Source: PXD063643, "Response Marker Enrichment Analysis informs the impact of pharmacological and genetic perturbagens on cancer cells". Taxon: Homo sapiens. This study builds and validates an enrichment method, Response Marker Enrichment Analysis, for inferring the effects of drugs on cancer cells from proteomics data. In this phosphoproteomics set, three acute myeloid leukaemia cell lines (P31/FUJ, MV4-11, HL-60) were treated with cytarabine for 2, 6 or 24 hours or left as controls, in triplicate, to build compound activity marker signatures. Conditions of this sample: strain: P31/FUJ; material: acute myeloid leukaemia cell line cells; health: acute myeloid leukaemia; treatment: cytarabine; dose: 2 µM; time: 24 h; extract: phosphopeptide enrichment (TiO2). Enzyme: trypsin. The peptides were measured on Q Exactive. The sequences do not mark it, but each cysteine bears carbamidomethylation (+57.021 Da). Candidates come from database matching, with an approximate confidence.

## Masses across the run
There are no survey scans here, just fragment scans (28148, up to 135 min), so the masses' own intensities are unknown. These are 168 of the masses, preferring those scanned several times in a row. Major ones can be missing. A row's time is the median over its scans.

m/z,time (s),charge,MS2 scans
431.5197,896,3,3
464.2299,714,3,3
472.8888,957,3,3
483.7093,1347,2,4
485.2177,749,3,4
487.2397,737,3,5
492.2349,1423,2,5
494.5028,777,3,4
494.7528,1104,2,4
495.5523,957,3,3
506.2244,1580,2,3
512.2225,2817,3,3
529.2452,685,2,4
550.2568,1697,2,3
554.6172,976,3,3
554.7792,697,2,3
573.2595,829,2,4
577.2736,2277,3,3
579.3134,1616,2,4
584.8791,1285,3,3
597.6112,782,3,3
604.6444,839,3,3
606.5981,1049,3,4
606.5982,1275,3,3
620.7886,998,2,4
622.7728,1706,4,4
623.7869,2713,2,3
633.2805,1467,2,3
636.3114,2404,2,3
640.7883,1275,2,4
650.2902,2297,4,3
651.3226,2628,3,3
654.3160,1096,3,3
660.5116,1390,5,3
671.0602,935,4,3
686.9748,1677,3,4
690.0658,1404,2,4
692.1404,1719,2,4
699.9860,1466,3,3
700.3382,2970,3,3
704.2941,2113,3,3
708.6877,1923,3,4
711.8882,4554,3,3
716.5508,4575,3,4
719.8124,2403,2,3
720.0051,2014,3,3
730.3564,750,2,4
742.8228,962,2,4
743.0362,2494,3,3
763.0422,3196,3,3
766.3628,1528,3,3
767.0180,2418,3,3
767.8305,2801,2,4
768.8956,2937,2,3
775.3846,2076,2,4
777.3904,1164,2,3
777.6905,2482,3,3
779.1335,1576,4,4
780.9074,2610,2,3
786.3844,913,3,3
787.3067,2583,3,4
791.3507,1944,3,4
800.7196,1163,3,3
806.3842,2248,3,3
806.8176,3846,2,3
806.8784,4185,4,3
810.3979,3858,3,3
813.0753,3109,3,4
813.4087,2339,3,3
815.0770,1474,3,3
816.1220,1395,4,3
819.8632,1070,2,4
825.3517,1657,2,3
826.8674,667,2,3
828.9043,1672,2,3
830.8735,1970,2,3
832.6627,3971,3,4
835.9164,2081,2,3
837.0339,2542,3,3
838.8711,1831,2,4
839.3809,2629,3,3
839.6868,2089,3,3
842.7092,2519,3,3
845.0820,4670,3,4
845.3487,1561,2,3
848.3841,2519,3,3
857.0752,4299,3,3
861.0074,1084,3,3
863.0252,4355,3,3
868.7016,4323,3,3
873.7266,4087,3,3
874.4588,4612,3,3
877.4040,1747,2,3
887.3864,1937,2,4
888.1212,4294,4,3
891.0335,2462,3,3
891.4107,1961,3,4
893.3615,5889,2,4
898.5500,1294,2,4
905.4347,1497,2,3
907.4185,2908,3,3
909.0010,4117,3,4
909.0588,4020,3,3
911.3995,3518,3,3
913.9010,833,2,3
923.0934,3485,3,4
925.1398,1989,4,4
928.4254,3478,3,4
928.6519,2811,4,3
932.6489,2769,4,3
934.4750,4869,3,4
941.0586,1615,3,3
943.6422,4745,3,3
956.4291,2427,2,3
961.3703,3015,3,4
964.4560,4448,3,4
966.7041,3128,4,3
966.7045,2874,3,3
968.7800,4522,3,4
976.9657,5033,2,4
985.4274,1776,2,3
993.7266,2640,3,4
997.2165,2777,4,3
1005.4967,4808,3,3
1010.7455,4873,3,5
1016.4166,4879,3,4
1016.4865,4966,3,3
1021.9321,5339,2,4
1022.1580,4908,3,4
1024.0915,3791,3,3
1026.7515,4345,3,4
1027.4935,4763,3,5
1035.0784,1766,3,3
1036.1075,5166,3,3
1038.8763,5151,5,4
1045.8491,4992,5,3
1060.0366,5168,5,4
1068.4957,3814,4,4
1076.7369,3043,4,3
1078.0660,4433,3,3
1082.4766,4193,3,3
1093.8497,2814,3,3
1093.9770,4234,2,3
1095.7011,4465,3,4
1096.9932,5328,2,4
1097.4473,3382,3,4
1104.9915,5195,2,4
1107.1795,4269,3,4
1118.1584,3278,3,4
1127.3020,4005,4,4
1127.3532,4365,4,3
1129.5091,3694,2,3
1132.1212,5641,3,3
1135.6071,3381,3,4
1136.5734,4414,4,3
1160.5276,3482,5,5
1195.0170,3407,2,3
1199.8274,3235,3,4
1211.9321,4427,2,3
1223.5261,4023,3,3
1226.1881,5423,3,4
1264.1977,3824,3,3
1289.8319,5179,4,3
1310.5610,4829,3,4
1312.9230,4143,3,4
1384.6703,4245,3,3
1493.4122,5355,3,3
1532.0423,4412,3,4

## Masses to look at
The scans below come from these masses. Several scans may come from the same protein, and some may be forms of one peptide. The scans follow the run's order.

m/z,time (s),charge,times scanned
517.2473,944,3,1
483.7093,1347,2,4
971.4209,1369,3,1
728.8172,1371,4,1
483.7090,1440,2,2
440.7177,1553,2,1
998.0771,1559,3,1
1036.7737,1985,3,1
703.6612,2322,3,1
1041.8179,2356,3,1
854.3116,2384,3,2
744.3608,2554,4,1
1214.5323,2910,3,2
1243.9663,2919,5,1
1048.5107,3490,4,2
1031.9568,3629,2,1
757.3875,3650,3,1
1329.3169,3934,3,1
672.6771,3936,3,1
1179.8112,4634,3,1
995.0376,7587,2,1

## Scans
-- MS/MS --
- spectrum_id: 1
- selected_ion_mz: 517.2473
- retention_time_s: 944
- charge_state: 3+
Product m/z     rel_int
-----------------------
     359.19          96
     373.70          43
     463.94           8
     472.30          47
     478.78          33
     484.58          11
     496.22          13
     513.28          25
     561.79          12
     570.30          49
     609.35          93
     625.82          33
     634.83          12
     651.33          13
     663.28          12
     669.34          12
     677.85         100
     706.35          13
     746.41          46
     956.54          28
Ranked matches:
#1 PSQNS(ph)PIHHIPSR (prob. 0.95)
Annotated peaks:
677.85 y12-H3PO4 2+
609.35 y5
570.30 y10-H3PO4 2+
472.30 y4
746.41 y6
373.70 y6 2+
478.78 y8 2+
956.54 y8
513.28 y9-H3PO4 2+
706.35 b7-H3PO4
496.22 b5-H3PO4
484.58 precursor-H3PO4 3+

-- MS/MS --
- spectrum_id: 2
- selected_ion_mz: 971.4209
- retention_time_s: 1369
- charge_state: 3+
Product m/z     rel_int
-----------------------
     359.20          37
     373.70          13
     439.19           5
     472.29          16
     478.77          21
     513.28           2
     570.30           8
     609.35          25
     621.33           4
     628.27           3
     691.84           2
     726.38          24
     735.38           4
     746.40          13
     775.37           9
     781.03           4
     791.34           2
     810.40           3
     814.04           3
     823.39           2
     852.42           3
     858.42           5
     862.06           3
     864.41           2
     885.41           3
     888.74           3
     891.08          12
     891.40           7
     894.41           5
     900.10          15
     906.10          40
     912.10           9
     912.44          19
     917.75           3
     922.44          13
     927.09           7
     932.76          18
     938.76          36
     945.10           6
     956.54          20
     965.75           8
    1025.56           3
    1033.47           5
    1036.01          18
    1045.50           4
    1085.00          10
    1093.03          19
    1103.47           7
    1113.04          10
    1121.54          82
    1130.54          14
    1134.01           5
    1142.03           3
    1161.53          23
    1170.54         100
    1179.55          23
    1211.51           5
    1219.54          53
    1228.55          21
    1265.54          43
Relative to scan 1, this peptide measures about 1362.52 Da heavier. Recurring here: that scan's y4, y5, y6, y8 and y8 2+.
Ranked matches:
#1 SGSGSVGNGSSRYS(ph)PSQNS(ph)PIHHIPSR (prob. 0.80)
Annotated peaks:
1170.54 y21-H3PO4 2+
1265.54 b14-H3PO4
359.20 y3
938.76 precursor-H3PO4 3+
609.35 y5
726.38 y13-H3PO4 2+
1228.55 b24-H3PO4 2+
478.77 y8 2+
956.54 y8
472.29 y4
746.40 y6
1085.00 y19-H3PO4 2+
775.37 y13 2+
965.75 precursor-NH3 3+
570.30 y10-H3PO4 2+
891.40 y15-H3PO4 2+
1103.47 b22-H3PO4 2+
1033.47 b12
628.27 b8-H2O
1142.03 y20-H3PO4 2+
1025.56 y9-H3PO4
513.28 y9-H3PO4 2+

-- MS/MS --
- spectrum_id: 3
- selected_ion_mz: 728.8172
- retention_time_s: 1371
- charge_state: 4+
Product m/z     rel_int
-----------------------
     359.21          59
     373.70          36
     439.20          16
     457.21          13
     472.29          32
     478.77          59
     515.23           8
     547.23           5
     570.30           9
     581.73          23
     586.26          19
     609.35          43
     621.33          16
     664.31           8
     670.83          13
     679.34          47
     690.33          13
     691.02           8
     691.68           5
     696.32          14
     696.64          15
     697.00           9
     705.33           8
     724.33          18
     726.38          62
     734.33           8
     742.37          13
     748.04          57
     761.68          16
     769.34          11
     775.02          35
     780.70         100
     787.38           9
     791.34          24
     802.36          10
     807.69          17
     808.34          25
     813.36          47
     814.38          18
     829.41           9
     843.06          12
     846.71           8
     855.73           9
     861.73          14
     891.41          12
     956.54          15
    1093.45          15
Ranked matches:
#1 SGSGSVGNGSSRYS(ph)PSQNS(ph)PIHHIPSR (prob. 0.40)
#2 SGSGSVGNGSSRYS(ph)PS(ph)QNSPIHHIPSR (prob. 0.10)
#3 SGSGS(ph)VGNGSSRYSPSQNS(ph)PIHHIPSR (prob. 0.05)
#4 SGS(ph)GSVGNGSSRYSPSQNS(ph)PIHHIPSR (prob. 0.05)
The doubt is over which residue is modified.
Annotated peaks, assuming the first:
726.38 y13-H3PO4 2+
478.77 y8 2+
359.21 y3
813.36 y21 3+
609.35 y5
373.70 y6 2+
472.29 y4
956.54 y8
457.21 b6-H2O
891.41 y15-H3PO4 2+
570.30 y10-H3PO4 2+

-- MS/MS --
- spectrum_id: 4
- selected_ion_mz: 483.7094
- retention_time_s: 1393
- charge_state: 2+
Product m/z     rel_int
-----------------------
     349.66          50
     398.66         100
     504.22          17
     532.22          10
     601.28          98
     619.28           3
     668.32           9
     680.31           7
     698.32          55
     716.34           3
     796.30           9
Ranked matches:
#1 GLPPS(ph)MER (prob. 0.95)
Annotated peaks:
398.66 y6 2+
601.28 y5-H3PO4
698.32 y6-H3PO4
504.22 y4-H3PO4
532.22 b5
796.30 y6

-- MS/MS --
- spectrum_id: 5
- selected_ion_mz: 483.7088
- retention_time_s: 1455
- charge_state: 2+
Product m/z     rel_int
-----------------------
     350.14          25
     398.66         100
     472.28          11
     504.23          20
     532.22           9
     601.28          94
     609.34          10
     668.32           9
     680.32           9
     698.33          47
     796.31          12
The same precursor as scan 4. The peaks in common include scan 4's b5, y6 and y6 2+.
Ranked matches:
#1 GLPPS(ph)MER (prob. 0.95)
Annotated peaks:
398.66 y6 2+
601.28 y5-H3PO4
698.33 y6-H3PO4
504.23 y4-H3PO4
796.31 y6
532.22 b5

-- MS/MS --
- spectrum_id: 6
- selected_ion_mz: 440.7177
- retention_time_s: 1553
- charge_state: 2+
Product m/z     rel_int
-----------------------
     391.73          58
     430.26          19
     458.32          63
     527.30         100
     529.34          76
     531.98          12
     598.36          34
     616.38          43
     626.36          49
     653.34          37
Ranked matches:
#1 S(ph)PSAGILR (prob. 0.90)
Annotated peaks:
529.34 y5
458.32 y4
391.73 precursor-H3PO4 2+
616.38 y6
598.36 y6-H2O

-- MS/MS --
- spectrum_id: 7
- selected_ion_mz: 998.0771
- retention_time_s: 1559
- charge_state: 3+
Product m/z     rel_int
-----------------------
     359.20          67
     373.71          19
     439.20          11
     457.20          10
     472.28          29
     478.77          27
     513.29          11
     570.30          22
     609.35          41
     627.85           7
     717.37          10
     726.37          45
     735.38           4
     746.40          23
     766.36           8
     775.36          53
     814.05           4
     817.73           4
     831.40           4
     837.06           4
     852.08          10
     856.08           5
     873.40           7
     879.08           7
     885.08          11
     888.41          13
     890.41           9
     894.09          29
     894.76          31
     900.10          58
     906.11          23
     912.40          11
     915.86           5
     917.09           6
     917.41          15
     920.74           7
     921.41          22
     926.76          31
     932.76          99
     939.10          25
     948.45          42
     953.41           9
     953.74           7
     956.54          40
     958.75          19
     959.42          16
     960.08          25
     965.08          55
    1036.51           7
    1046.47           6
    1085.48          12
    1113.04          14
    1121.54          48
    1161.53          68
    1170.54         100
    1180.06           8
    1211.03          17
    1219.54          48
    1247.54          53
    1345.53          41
Ranked matches:
#1 SGS(ph)GSVGNGSSRYS(ph)PSQNS(ph)PIHHIPSR (prob. 0.25)
#2 S(ph)GSGSVGNGSSRYS(ph)PSQNS(ph)PIHHIPSR (prob. 0.25)
#3 SGSGS(ph)VGNGSSRYS(ph)PSQNS(ph)PIHHIPSR (prob. 0.10)
The doubt is over which residue is modified.
Annotated peaks, assuming the first:
1170.54 y21-H3PO4 2+
359.20 y3
775.36 y13 2+
1219.54 y21 2+
726.37 y13-H3PO4 2+
609.35 y5
1345.53 b14-H3PO4
956.54 y8
472.28 y4
478.77 y8 2+
746.40 y6
570.30 y10-H3PO4 2+
373.71 y6 2+
1211.03 y21-NH3 2+
513.29 y9-H3PO4 2+
457.20 b6-H3PO4
766.36 y13-H2O 2+

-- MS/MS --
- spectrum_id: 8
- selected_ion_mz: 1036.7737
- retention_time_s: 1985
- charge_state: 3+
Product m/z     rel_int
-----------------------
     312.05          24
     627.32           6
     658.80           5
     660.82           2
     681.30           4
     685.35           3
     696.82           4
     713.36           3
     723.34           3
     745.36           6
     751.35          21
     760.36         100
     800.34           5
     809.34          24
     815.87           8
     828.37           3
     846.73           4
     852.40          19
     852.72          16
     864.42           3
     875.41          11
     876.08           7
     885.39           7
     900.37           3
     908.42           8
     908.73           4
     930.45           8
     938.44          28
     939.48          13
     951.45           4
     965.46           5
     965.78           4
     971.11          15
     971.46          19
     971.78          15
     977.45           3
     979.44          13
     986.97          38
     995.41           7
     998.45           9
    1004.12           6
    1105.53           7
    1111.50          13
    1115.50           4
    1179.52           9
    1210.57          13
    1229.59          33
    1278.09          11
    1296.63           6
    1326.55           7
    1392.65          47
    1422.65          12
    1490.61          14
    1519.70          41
Ranked matches:
#1 TGEPS(ph)PPHDILHEPPDVVS(ph)DDEKDHGK isolated at M+1 (prob. 0.75)
#2 T(ph)GEPSPPHDILHEPPDVVS(ph)DDEKDHGK isolated at M+1 (prob. 0.10)
The doubt is over which residue is modified.
Annotated peaks, assuming the first:
760.36 y14-H3PO4 2+
1392.65 b13-H3PO4
1519.70 y14-H3PO4
1229.59 y22-H3PO4 2+
809.34 y14 2+
1490.61 b13
1111.50 y10-H3PO4
1210.57 y11-H3PO4
1422.65 y13-H3PO4
1326.55 b23 2+
745.36 b14-H3PO4 2+
800.34 y14-H2O 2+
681.30 b12 2+
696.82 b13-H3PO4 2+
713.36 y6
900.37 b16 2+
828.37 y7

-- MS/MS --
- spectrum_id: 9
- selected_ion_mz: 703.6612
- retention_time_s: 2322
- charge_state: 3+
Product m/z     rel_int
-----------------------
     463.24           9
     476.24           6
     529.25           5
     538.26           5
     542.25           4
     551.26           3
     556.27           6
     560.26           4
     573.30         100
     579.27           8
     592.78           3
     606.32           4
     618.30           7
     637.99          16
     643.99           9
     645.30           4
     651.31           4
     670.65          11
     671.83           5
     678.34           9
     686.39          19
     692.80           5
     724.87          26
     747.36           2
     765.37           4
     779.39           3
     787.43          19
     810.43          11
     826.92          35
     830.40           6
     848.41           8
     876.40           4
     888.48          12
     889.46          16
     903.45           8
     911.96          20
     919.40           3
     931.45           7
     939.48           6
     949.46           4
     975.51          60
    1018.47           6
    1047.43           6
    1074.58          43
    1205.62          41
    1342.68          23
Ranked matches:
#1 STST(ph)PNVHMVSTTLPVDSR (prob. 0.70)
#2 STS(ph)TPNVHMVSTTLPVDSR (prob. 0.25)
The doubt is over which residue is modified.
Annotated peaks, assuming the first:
573.30 y5
975.51 y9
1074.58 y10
1205.62 y11
826.92 y15 2+
1342.68 y12
911.96 y17-H3PO4 2+
686.39 y6
787.43 y7
888.48 y8
678.34 int. PNVHMV
579.27 int. PNVHM
476.24 y4
556.27 y5-NH3

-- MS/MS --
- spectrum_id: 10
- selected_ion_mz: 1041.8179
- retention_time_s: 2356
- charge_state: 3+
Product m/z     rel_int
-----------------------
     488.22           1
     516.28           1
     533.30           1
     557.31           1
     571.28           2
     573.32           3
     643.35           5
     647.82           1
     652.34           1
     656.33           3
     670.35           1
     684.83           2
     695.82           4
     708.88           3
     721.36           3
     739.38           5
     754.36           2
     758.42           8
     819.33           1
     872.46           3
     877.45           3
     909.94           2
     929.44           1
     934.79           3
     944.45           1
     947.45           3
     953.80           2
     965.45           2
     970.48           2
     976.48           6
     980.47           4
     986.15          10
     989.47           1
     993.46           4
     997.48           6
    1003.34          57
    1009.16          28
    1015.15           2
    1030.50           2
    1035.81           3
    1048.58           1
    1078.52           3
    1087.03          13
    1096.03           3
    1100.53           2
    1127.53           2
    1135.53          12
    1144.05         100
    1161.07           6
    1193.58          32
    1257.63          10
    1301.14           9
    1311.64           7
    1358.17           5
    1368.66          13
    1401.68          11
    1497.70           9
Ranked matches: no reliable match

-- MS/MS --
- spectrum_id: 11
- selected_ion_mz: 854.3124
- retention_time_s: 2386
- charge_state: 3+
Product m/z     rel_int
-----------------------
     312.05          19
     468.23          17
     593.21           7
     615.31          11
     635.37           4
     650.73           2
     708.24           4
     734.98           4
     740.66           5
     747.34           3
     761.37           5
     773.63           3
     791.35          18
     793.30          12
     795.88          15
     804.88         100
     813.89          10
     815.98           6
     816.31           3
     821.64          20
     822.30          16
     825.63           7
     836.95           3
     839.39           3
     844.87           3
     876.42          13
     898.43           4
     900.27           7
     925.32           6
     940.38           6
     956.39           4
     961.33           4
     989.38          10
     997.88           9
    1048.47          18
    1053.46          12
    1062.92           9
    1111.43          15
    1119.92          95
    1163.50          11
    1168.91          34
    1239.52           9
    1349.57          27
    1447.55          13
Ranked matches:
#1 SHDEDSERCS(ph)DDGDNFFSFSK (prob. 0.55)
#2 SHDEDS(ph)ERCSDDGDNFFSFSK (prob. 0.40)
The doubt is over which residue is modified.
Annotated peaks, assuming the first:
1119.92 y19-H3PO4 2+
1168.91 y19 2+
821.64 precursor-H3PO4 3+
1048.47 y9
876.42 y7
615.31 y5
1163.50 y10
989.38 y16 2+
997.88 y17-H3PO4 2+
593.21 b10-H3PO4 2+
900.27 b15 2+
940.38 y16-H3PO4 2+
956.39 b8
708.24 b12-H3PO4 2+
650.73 b11-H3PO4 2+

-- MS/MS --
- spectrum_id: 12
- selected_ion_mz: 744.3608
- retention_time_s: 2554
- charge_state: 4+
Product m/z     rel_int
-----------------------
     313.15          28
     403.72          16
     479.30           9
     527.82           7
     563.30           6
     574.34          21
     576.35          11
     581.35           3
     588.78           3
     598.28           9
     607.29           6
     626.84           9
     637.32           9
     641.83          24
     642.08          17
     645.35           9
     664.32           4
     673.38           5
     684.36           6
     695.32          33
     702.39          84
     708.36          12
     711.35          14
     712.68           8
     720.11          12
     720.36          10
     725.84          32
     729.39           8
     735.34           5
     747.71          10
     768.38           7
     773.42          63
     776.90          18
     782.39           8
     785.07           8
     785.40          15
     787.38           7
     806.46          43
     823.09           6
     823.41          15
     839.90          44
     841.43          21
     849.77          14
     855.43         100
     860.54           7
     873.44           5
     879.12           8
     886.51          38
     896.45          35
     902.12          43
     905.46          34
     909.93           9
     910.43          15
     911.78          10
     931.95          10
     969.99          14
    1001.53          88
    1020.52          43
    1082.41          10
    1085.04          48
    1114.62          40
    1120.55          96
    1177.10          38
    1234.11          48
Ranked matches:
#1 TAS(ph)APNLAETEKETAEHLDLAGASSRPK (prob. 0.80)
#2 T(ph)ASAPNLAETEKETAEHLDLAGASSRPK (prob. 0.20)
The doubt is over which residue is modified.
Annotated peaks, assuming the first:
855.43 y24 3+
1120.55 y21 2+
1001.53 y10
702.39 y7
773.42 y8
1085.04 y20 2+
1234.11 y23 2+
1020.52 y19 2+
1114.62 y11
886.51 y9
1177.10 y22 2+
905.46 y17 2+
313.15 b4-H3PO4
841.43 y16 2+
574.34 y5
776.90 y15 2+
969.99 y18 2+
708.36 b8-H3PO4
637.32 b7-H3PO4
785.07 y22 3+
879.12 y25 3+
823.09 y23 3+

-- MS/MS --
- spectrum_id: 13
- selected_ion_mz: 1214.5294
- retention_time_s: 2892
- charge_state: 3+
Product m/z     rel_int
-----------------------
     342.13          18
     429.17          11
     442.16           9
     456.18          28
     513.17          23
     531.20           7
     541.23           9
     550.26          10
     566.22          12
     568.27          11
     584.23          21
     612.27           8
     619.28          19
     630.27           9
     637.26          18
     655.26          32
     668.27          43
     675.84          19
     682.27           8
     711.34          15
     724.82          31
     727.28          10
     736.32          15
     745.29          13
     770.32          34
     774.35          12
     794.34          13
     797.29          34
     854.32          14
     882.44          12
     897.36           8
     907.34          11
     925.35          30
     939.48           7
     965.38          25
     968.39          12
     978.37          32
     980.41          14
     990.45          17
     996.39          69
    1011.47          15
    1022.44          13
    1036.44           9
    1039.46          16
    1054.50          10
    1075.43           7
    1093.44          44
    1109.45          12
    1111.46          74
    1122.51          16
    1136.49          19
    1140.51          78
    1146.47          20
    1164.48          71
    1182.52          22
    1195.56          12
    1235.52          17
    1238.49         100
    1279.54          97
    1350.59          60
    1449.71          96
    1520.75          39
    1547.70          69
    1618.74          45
Ranked matches:
#1 SGS(ph)GPSLKGEEEPLVASEDGAVDAPAPDEPEGGDGAAP (prob. 0.35)
#2 SGSGPS(ph)LKGEEEPLVASEDGAVDAPAPDEPEGGDGAAP (prob. 0.30)
#3 S(ph)GSGPSLKGEEEPLVASEDGAVDAPAPDEPEGGDGAAP (prob. 0.25)
The doubt is over which residue is modified.
Annotated peaks, assuming the first:
1238.49 b12
1279.54 y14
1449.71 b15-H3PO4
1140.51 b12-H3PO4
1111.46 y12
1164.48 y13-H2O
1547.70 b15
996.39 y11-H2O
1350.59 y15
1618.74 b16
1093.44 y12-H2O
668.27 b13 2+
1520.75 b16-H3PO4
770.32 y9
655.26 y8-H2O
724.82 b14 2+
675.84 b14-H3PO4 2+
619.28 b13-H3PO4 2+
990.45 b21-H3PO4 2+
1039.46 b21 2+
1011.47 b11-H3PO4
980.41 b10
794.34 b8
1109.45 b11
774.35 b15 2+
882.44 b10-H3PO4
568.27 b7-H3PO4

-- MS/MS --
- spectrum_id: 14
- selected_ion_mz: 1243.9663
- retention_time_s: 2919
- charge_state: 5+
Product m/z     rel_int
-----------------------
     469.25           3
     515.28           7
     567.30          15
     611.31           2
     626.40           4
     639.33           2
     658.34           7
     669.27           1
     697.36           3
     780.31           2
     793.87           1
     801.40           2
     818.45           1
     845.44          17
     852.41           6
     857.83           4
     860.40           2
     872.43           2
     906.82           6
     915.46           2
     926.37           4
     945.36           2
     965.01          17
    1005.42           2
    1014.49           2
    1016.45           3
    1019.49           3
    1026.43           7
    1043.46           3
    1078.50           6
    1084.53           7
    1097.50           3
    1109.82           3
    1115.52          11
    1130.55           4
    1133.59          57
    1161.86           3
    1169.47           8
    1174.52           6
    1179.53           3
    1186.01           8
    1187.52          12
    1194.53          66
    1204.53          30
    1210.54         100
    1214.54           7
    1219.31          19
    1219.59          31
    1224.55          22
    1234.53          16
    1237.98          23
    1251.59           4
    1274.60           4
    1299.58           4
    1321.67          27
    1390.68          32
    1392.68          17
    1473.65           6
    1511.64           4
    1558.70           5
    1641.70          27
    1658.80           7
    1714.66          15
Ranked matches: unknown

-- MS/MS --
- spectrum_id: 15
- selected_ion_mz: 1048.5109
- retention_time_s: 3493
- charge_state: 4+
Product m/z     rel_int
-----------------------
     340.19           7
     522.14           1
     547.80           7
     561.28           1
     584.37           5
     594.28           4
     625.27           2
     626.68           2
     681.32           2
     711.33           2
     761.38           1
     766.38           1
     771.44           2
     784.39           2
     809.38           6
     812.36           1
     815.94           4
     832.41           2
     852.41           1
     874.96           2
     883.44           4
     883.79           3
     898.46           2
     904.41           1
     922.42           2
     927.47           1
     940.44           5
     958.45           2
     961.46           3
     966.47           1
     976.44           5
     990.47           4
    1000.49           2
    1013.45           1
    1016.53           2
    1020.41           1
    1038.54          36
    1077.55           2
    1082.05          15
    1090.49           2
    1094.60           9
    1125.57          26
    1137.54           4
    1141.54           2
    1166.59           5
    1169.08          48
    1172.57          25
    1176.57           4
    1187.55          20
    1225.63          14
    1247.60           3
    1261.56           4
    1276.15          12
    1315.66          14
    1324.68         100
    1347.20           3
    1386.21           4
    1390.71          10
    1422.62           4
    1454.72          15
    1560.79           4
Ranked matches:
#1 SSS(ph)PTSSLTQPIEM(ox)PTLSSSPTEERPTVGPGQQDNPLLK isolated at M+1 (prob. 0.35)
#2 SSSPTSS(ph)LTQPIEM(ox)PTLSSSPTEERPTVGPGQQDNPLLK isolated at M+1 (prob. 0.10)
#3 SSSPTS(ph)SLTQPIEM(ox)PTLSSSPTEERPTVGPGQQDNPLLK isolated at M+1 (prob. 0.10)
#4 SS(ph)SPTSSLTQPIEM(ox)PTLSSSPTEERPTVGPGQQDNPLLK isolated at M+1 (prob. 0.10)
The doubt is over which residue is modified.
Annotated peaks, assuming the first:
1324.68 y25 2+
1169.08 y22 2+
1038.54 y19 2+
1125.57 y21 2+
1082.05 y20 2+
1315.66 y25-H2O 2+
1225.63 y23 2+
1276.15 y24 2+
584.37 y5
883.44 y25 3+
958.45 b10-H3PO4
874.96 y16 2+

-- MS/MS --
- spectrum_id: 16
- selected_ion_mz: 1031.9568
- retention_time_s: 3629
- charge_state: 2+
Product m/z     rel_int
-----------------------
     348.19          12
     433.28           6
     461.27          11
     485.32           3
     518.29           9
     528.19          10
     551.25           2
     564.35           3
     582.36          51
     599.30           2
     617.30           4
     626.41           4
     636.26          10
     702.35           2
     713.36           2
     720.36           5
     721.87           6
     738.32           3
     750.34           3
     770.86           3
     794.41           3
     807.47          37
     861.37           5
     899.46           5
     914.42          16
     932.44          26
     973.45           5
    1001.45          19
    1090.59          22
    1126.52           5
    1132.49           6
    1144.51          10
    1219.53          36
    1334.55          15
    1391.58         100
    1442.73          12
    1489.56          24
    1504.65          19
Ranked matches:
#1 VTFLIGDSMS(ph)PDSDTELR (prob. 0.98)
Annotated peaks:
1391.58 y13-H3PO4
1219.53 y11-H3PO4
932.44 y8
1489.56 y13
1504.65 y14-H3PO4
1001.45 y9-H3PO4
914.42 y8-H2O
1334.55 y12-H3PO4
348.19 b3
461.27 b4
518.29 y4
433.28 a4
1132.49 y10-H3PO4
720.36 y6
702.35 y6-H2O

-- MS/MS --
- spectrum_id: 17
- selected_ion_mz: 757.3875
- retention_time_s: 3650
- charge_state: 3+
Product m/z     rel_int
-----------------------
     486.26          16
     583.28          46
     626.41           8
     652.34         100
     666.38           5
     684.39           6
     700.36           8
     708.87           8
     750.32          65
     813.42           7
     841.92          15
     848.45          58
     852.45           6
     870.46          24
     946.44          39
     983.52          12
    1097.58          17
Ranked matches:
#1 LLGESALEGINLNPVPS(ph)PNQK (prob. 0.90)
Annotated peaks:
652.34 y6-H3PO4
750.32 y6
848.45 y8-H3PO4
946.44 y8
870.46 b9
1097.58 b11
486.26 y4
841.92 y15-NH3 2+
813.42 b8
684.39 b7
852.45 b9-H2O
666.38 b7-H2O

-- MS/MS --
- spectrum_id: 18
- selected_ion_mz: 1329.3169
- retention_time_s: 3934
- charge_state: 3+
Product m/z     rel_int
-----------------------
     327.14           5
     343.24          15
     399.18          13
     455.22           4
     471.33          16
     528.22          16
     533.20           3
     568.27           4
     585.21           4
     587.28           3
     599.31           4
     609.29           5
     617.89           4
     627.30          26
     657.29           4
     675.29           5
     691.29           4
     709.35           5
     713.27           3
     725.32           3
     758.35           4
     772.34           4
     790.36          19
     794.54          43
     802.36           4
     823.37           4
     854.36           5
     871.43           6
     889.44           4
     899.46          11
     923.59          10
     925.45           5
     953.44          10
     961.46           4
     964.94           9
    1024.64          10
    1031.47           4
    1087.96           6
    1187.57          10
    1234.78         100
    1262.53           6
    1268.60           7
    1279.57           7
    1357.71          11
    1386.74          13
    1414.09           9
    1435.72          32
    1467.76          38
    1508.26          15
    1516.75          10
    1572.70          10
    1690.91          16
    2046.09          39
Ranked matches:
#1 YYPTAEEVYGPEVETIVQEEDT(ph)QPLTEPIIKPVK isolated at M+1 (prob. 0.50)
#2 YYPTAEEVYGPEVET(ph)IVQEEDTQPLTEPIIKPVK isolated at M+1 (prob. 0.30)
#3 YYPTAEEVY(ph)GPEVETIVQEEDTQPLTEPIIKPVK isolated at M+1 (prob. 0.05)
The doubt is over which residue is modified.
Annotated peaks, assuming the first:
1234.78 y11
794.54 y7
2046.09 y18-H3PO4
1467.76 y26-H3PO4 2+
627.30 int. PTAEEV
471.33 y4
343.24 y3
1508.26 y26-NH3 2+
399.18 int. PTAE
1357.71 y24-H3PO4 2+
1024.64 y9
953.44 b8
1516.75 y26 2+
923.59 y8
327.14 b2
854.36 b7
617.89 y11 2+
725.32 b6

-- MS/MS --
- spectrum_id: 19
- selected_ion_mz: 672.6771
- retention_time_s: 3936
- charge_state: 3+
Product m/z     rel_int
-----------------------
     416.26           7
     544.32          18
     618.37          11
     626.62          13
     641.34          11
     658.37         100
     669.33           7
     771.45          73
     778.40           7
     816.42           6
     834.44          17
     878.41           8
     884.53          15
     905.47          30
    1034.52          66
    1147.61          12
Ranked matches:
#1 S(ph)PPLQLSEAELLNQLQR (prob. 0.95)
Annotated peaks:
658.37 y5
771.45 y6
1034.52 b10-H3PO4
905.47 b9-H3PO4
544.32 y4
834.44 b8-H3PO4
884.53 y7
1147.61 b11-H3PO4
618.37 b6-H3PO4
641.34 y5-NH3
416.26 y3

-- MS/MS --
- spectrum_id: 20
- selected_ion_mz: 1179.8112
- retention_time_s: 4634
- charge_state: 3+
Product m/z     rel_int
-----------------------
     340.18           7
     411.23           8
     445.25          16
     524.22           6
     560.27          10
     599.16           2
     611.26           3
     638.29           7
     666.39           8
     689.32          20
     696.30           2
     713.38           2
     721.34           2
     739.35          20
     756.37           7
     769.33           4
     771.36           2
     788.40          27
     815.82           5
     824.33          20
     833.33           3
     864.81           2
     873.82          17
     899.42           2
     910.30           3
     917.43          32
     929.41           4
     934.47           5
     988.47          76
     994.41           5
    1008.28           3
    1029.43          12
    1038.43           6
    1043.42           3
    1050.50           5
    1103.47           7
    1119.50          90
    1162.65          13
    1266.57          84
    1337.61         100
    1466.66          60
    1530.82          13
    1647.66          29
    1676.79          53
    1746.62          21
Ranked matches:
#1 QQFHSKPVDS(ph)DS(ph)DDDPLEAFMAEVEDQAAR (prob. 0.90)
Annotated peaks:
1337.61 y12
1119.50 y10
1266.57 y11
988.47 y9
1466.66 y13
1676.79 y15
917.43 y8
788.40 y7
1746.62 b14
739.35 b6-NH3
689.32 y6
873.82 b14 2+
445.25 y4
560.27 y5
756.37 b6
1103.47 y20-H3PO4 2+
524.22 b4-NH3
1050.50 b9-NH3
934.47 b8-H2O
611.26 b5-NH3
864.81 b14-H2O 2+
899.42 y8-H2O
771.36 y7-NH3

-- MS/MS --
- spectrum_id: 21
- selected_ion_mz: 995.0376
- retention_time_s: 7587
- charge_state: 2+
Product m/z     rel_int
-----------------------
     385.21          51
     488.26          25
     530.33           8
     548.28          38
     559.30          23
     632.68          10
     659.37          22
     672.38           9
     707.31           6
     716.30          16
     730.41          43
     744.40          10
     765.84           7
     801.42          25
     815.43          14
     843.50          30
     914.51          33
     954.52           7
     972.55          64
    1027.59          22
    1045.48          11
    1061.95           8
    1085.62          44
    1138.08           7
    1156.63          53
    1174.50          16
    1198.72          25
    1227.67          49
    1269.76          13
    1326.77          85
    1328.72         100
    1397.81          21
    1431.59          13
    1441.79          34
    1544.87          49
Ranked matches: no peptide assigned

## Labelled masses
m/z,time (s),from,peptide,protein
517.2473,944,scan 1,PSQNS(ph)PIHHIPSR,BCLAF1
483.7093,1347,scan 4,GLPPS(ph)MER,RBMX
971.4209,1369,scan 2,SGSGSVGNGSSRYS(ph)PSQNS(ph)PIHHIPSR (uncertain),"BCLAF1, if the peptide is right"
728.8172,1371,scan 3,SGSGSVGNGSSRYS(ph)PSQNS(ph)PIHHIPSR (only a guess),"BCLAF1, if the peptide is right"
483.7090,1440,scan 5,GLPPS(ph)MER,RBMX
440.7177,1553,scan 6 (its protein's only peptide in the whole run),S(ph)PSAGILR,CDCA3 (rests on one peptide)
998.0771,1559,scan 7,SGS(ph)GSVGNGSSRYS(ph)PSQNS(ph)PIHHIPSR (only a guess),"BCLAF1, if the peptide is right"
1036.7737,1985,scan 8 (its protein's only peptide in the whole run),TGEPS(ph)PPHDILHEPPDVVS(ph)DDEKDHGK isolated at M+1 (site uncertain),RALBP1 (rests on one peptide)
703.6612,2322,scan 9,STST(ph)PNVHMVSTTLPVDSR (site uncertain),RAF1
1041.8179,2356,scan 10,not assigned,-
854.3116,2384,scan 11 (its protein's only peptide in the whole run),SHDEDSERCS(ph)DDGDNFFSFSK (site uncertain),ZNF597 (rests on one peptide)
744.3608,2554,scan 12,TAS(ph)APNLAETEKETAEHLDLAGASSRPK (site uncertain),PPFIBP1
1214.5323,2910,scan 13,SGS(ph)GPSLKGEEEPLVASEDGAVDAPAPDEPEGGDGAAP (site uncertain),SPN
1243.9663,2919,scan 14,not assigned,-
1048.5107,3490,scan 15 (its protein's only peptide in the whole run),SSS(ph)PTSSLTQPIEM(ox)PTLSSSPTEERPTVGPGQQDNPLLK isolated at M+1 (only a guess),"KDM3B, if the peptide is right (rests on one peptide)"
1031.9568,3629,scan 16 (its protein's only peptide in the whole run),VTFLIGDSMS(ph)PDSDTELR,FNIP1 (rests on one peptide)
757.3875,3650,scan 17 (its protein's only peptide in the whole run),LLGESALEGINLNPVPS(ph)PNQK,DCLRE1A (rests on one peptide)
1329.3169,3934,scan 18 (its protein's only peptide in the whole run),YYPTAEEVYGPEVETIVQEEDT(ph)QPLTEPIIKPVK isolated at M+1 (site uncertain),EFTUD2 (rests on one peptide)
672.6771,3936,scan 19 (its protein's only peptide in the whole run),S(ph)PPLQLSEAELLNQLQR,ZNF646 (rests on one peptide)
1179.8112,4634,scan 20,QQFHSKPVDS(ph)DS(ph)DDDPLEAFMAEVEDQAAR,DDX42
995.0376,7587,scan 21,not assigned,-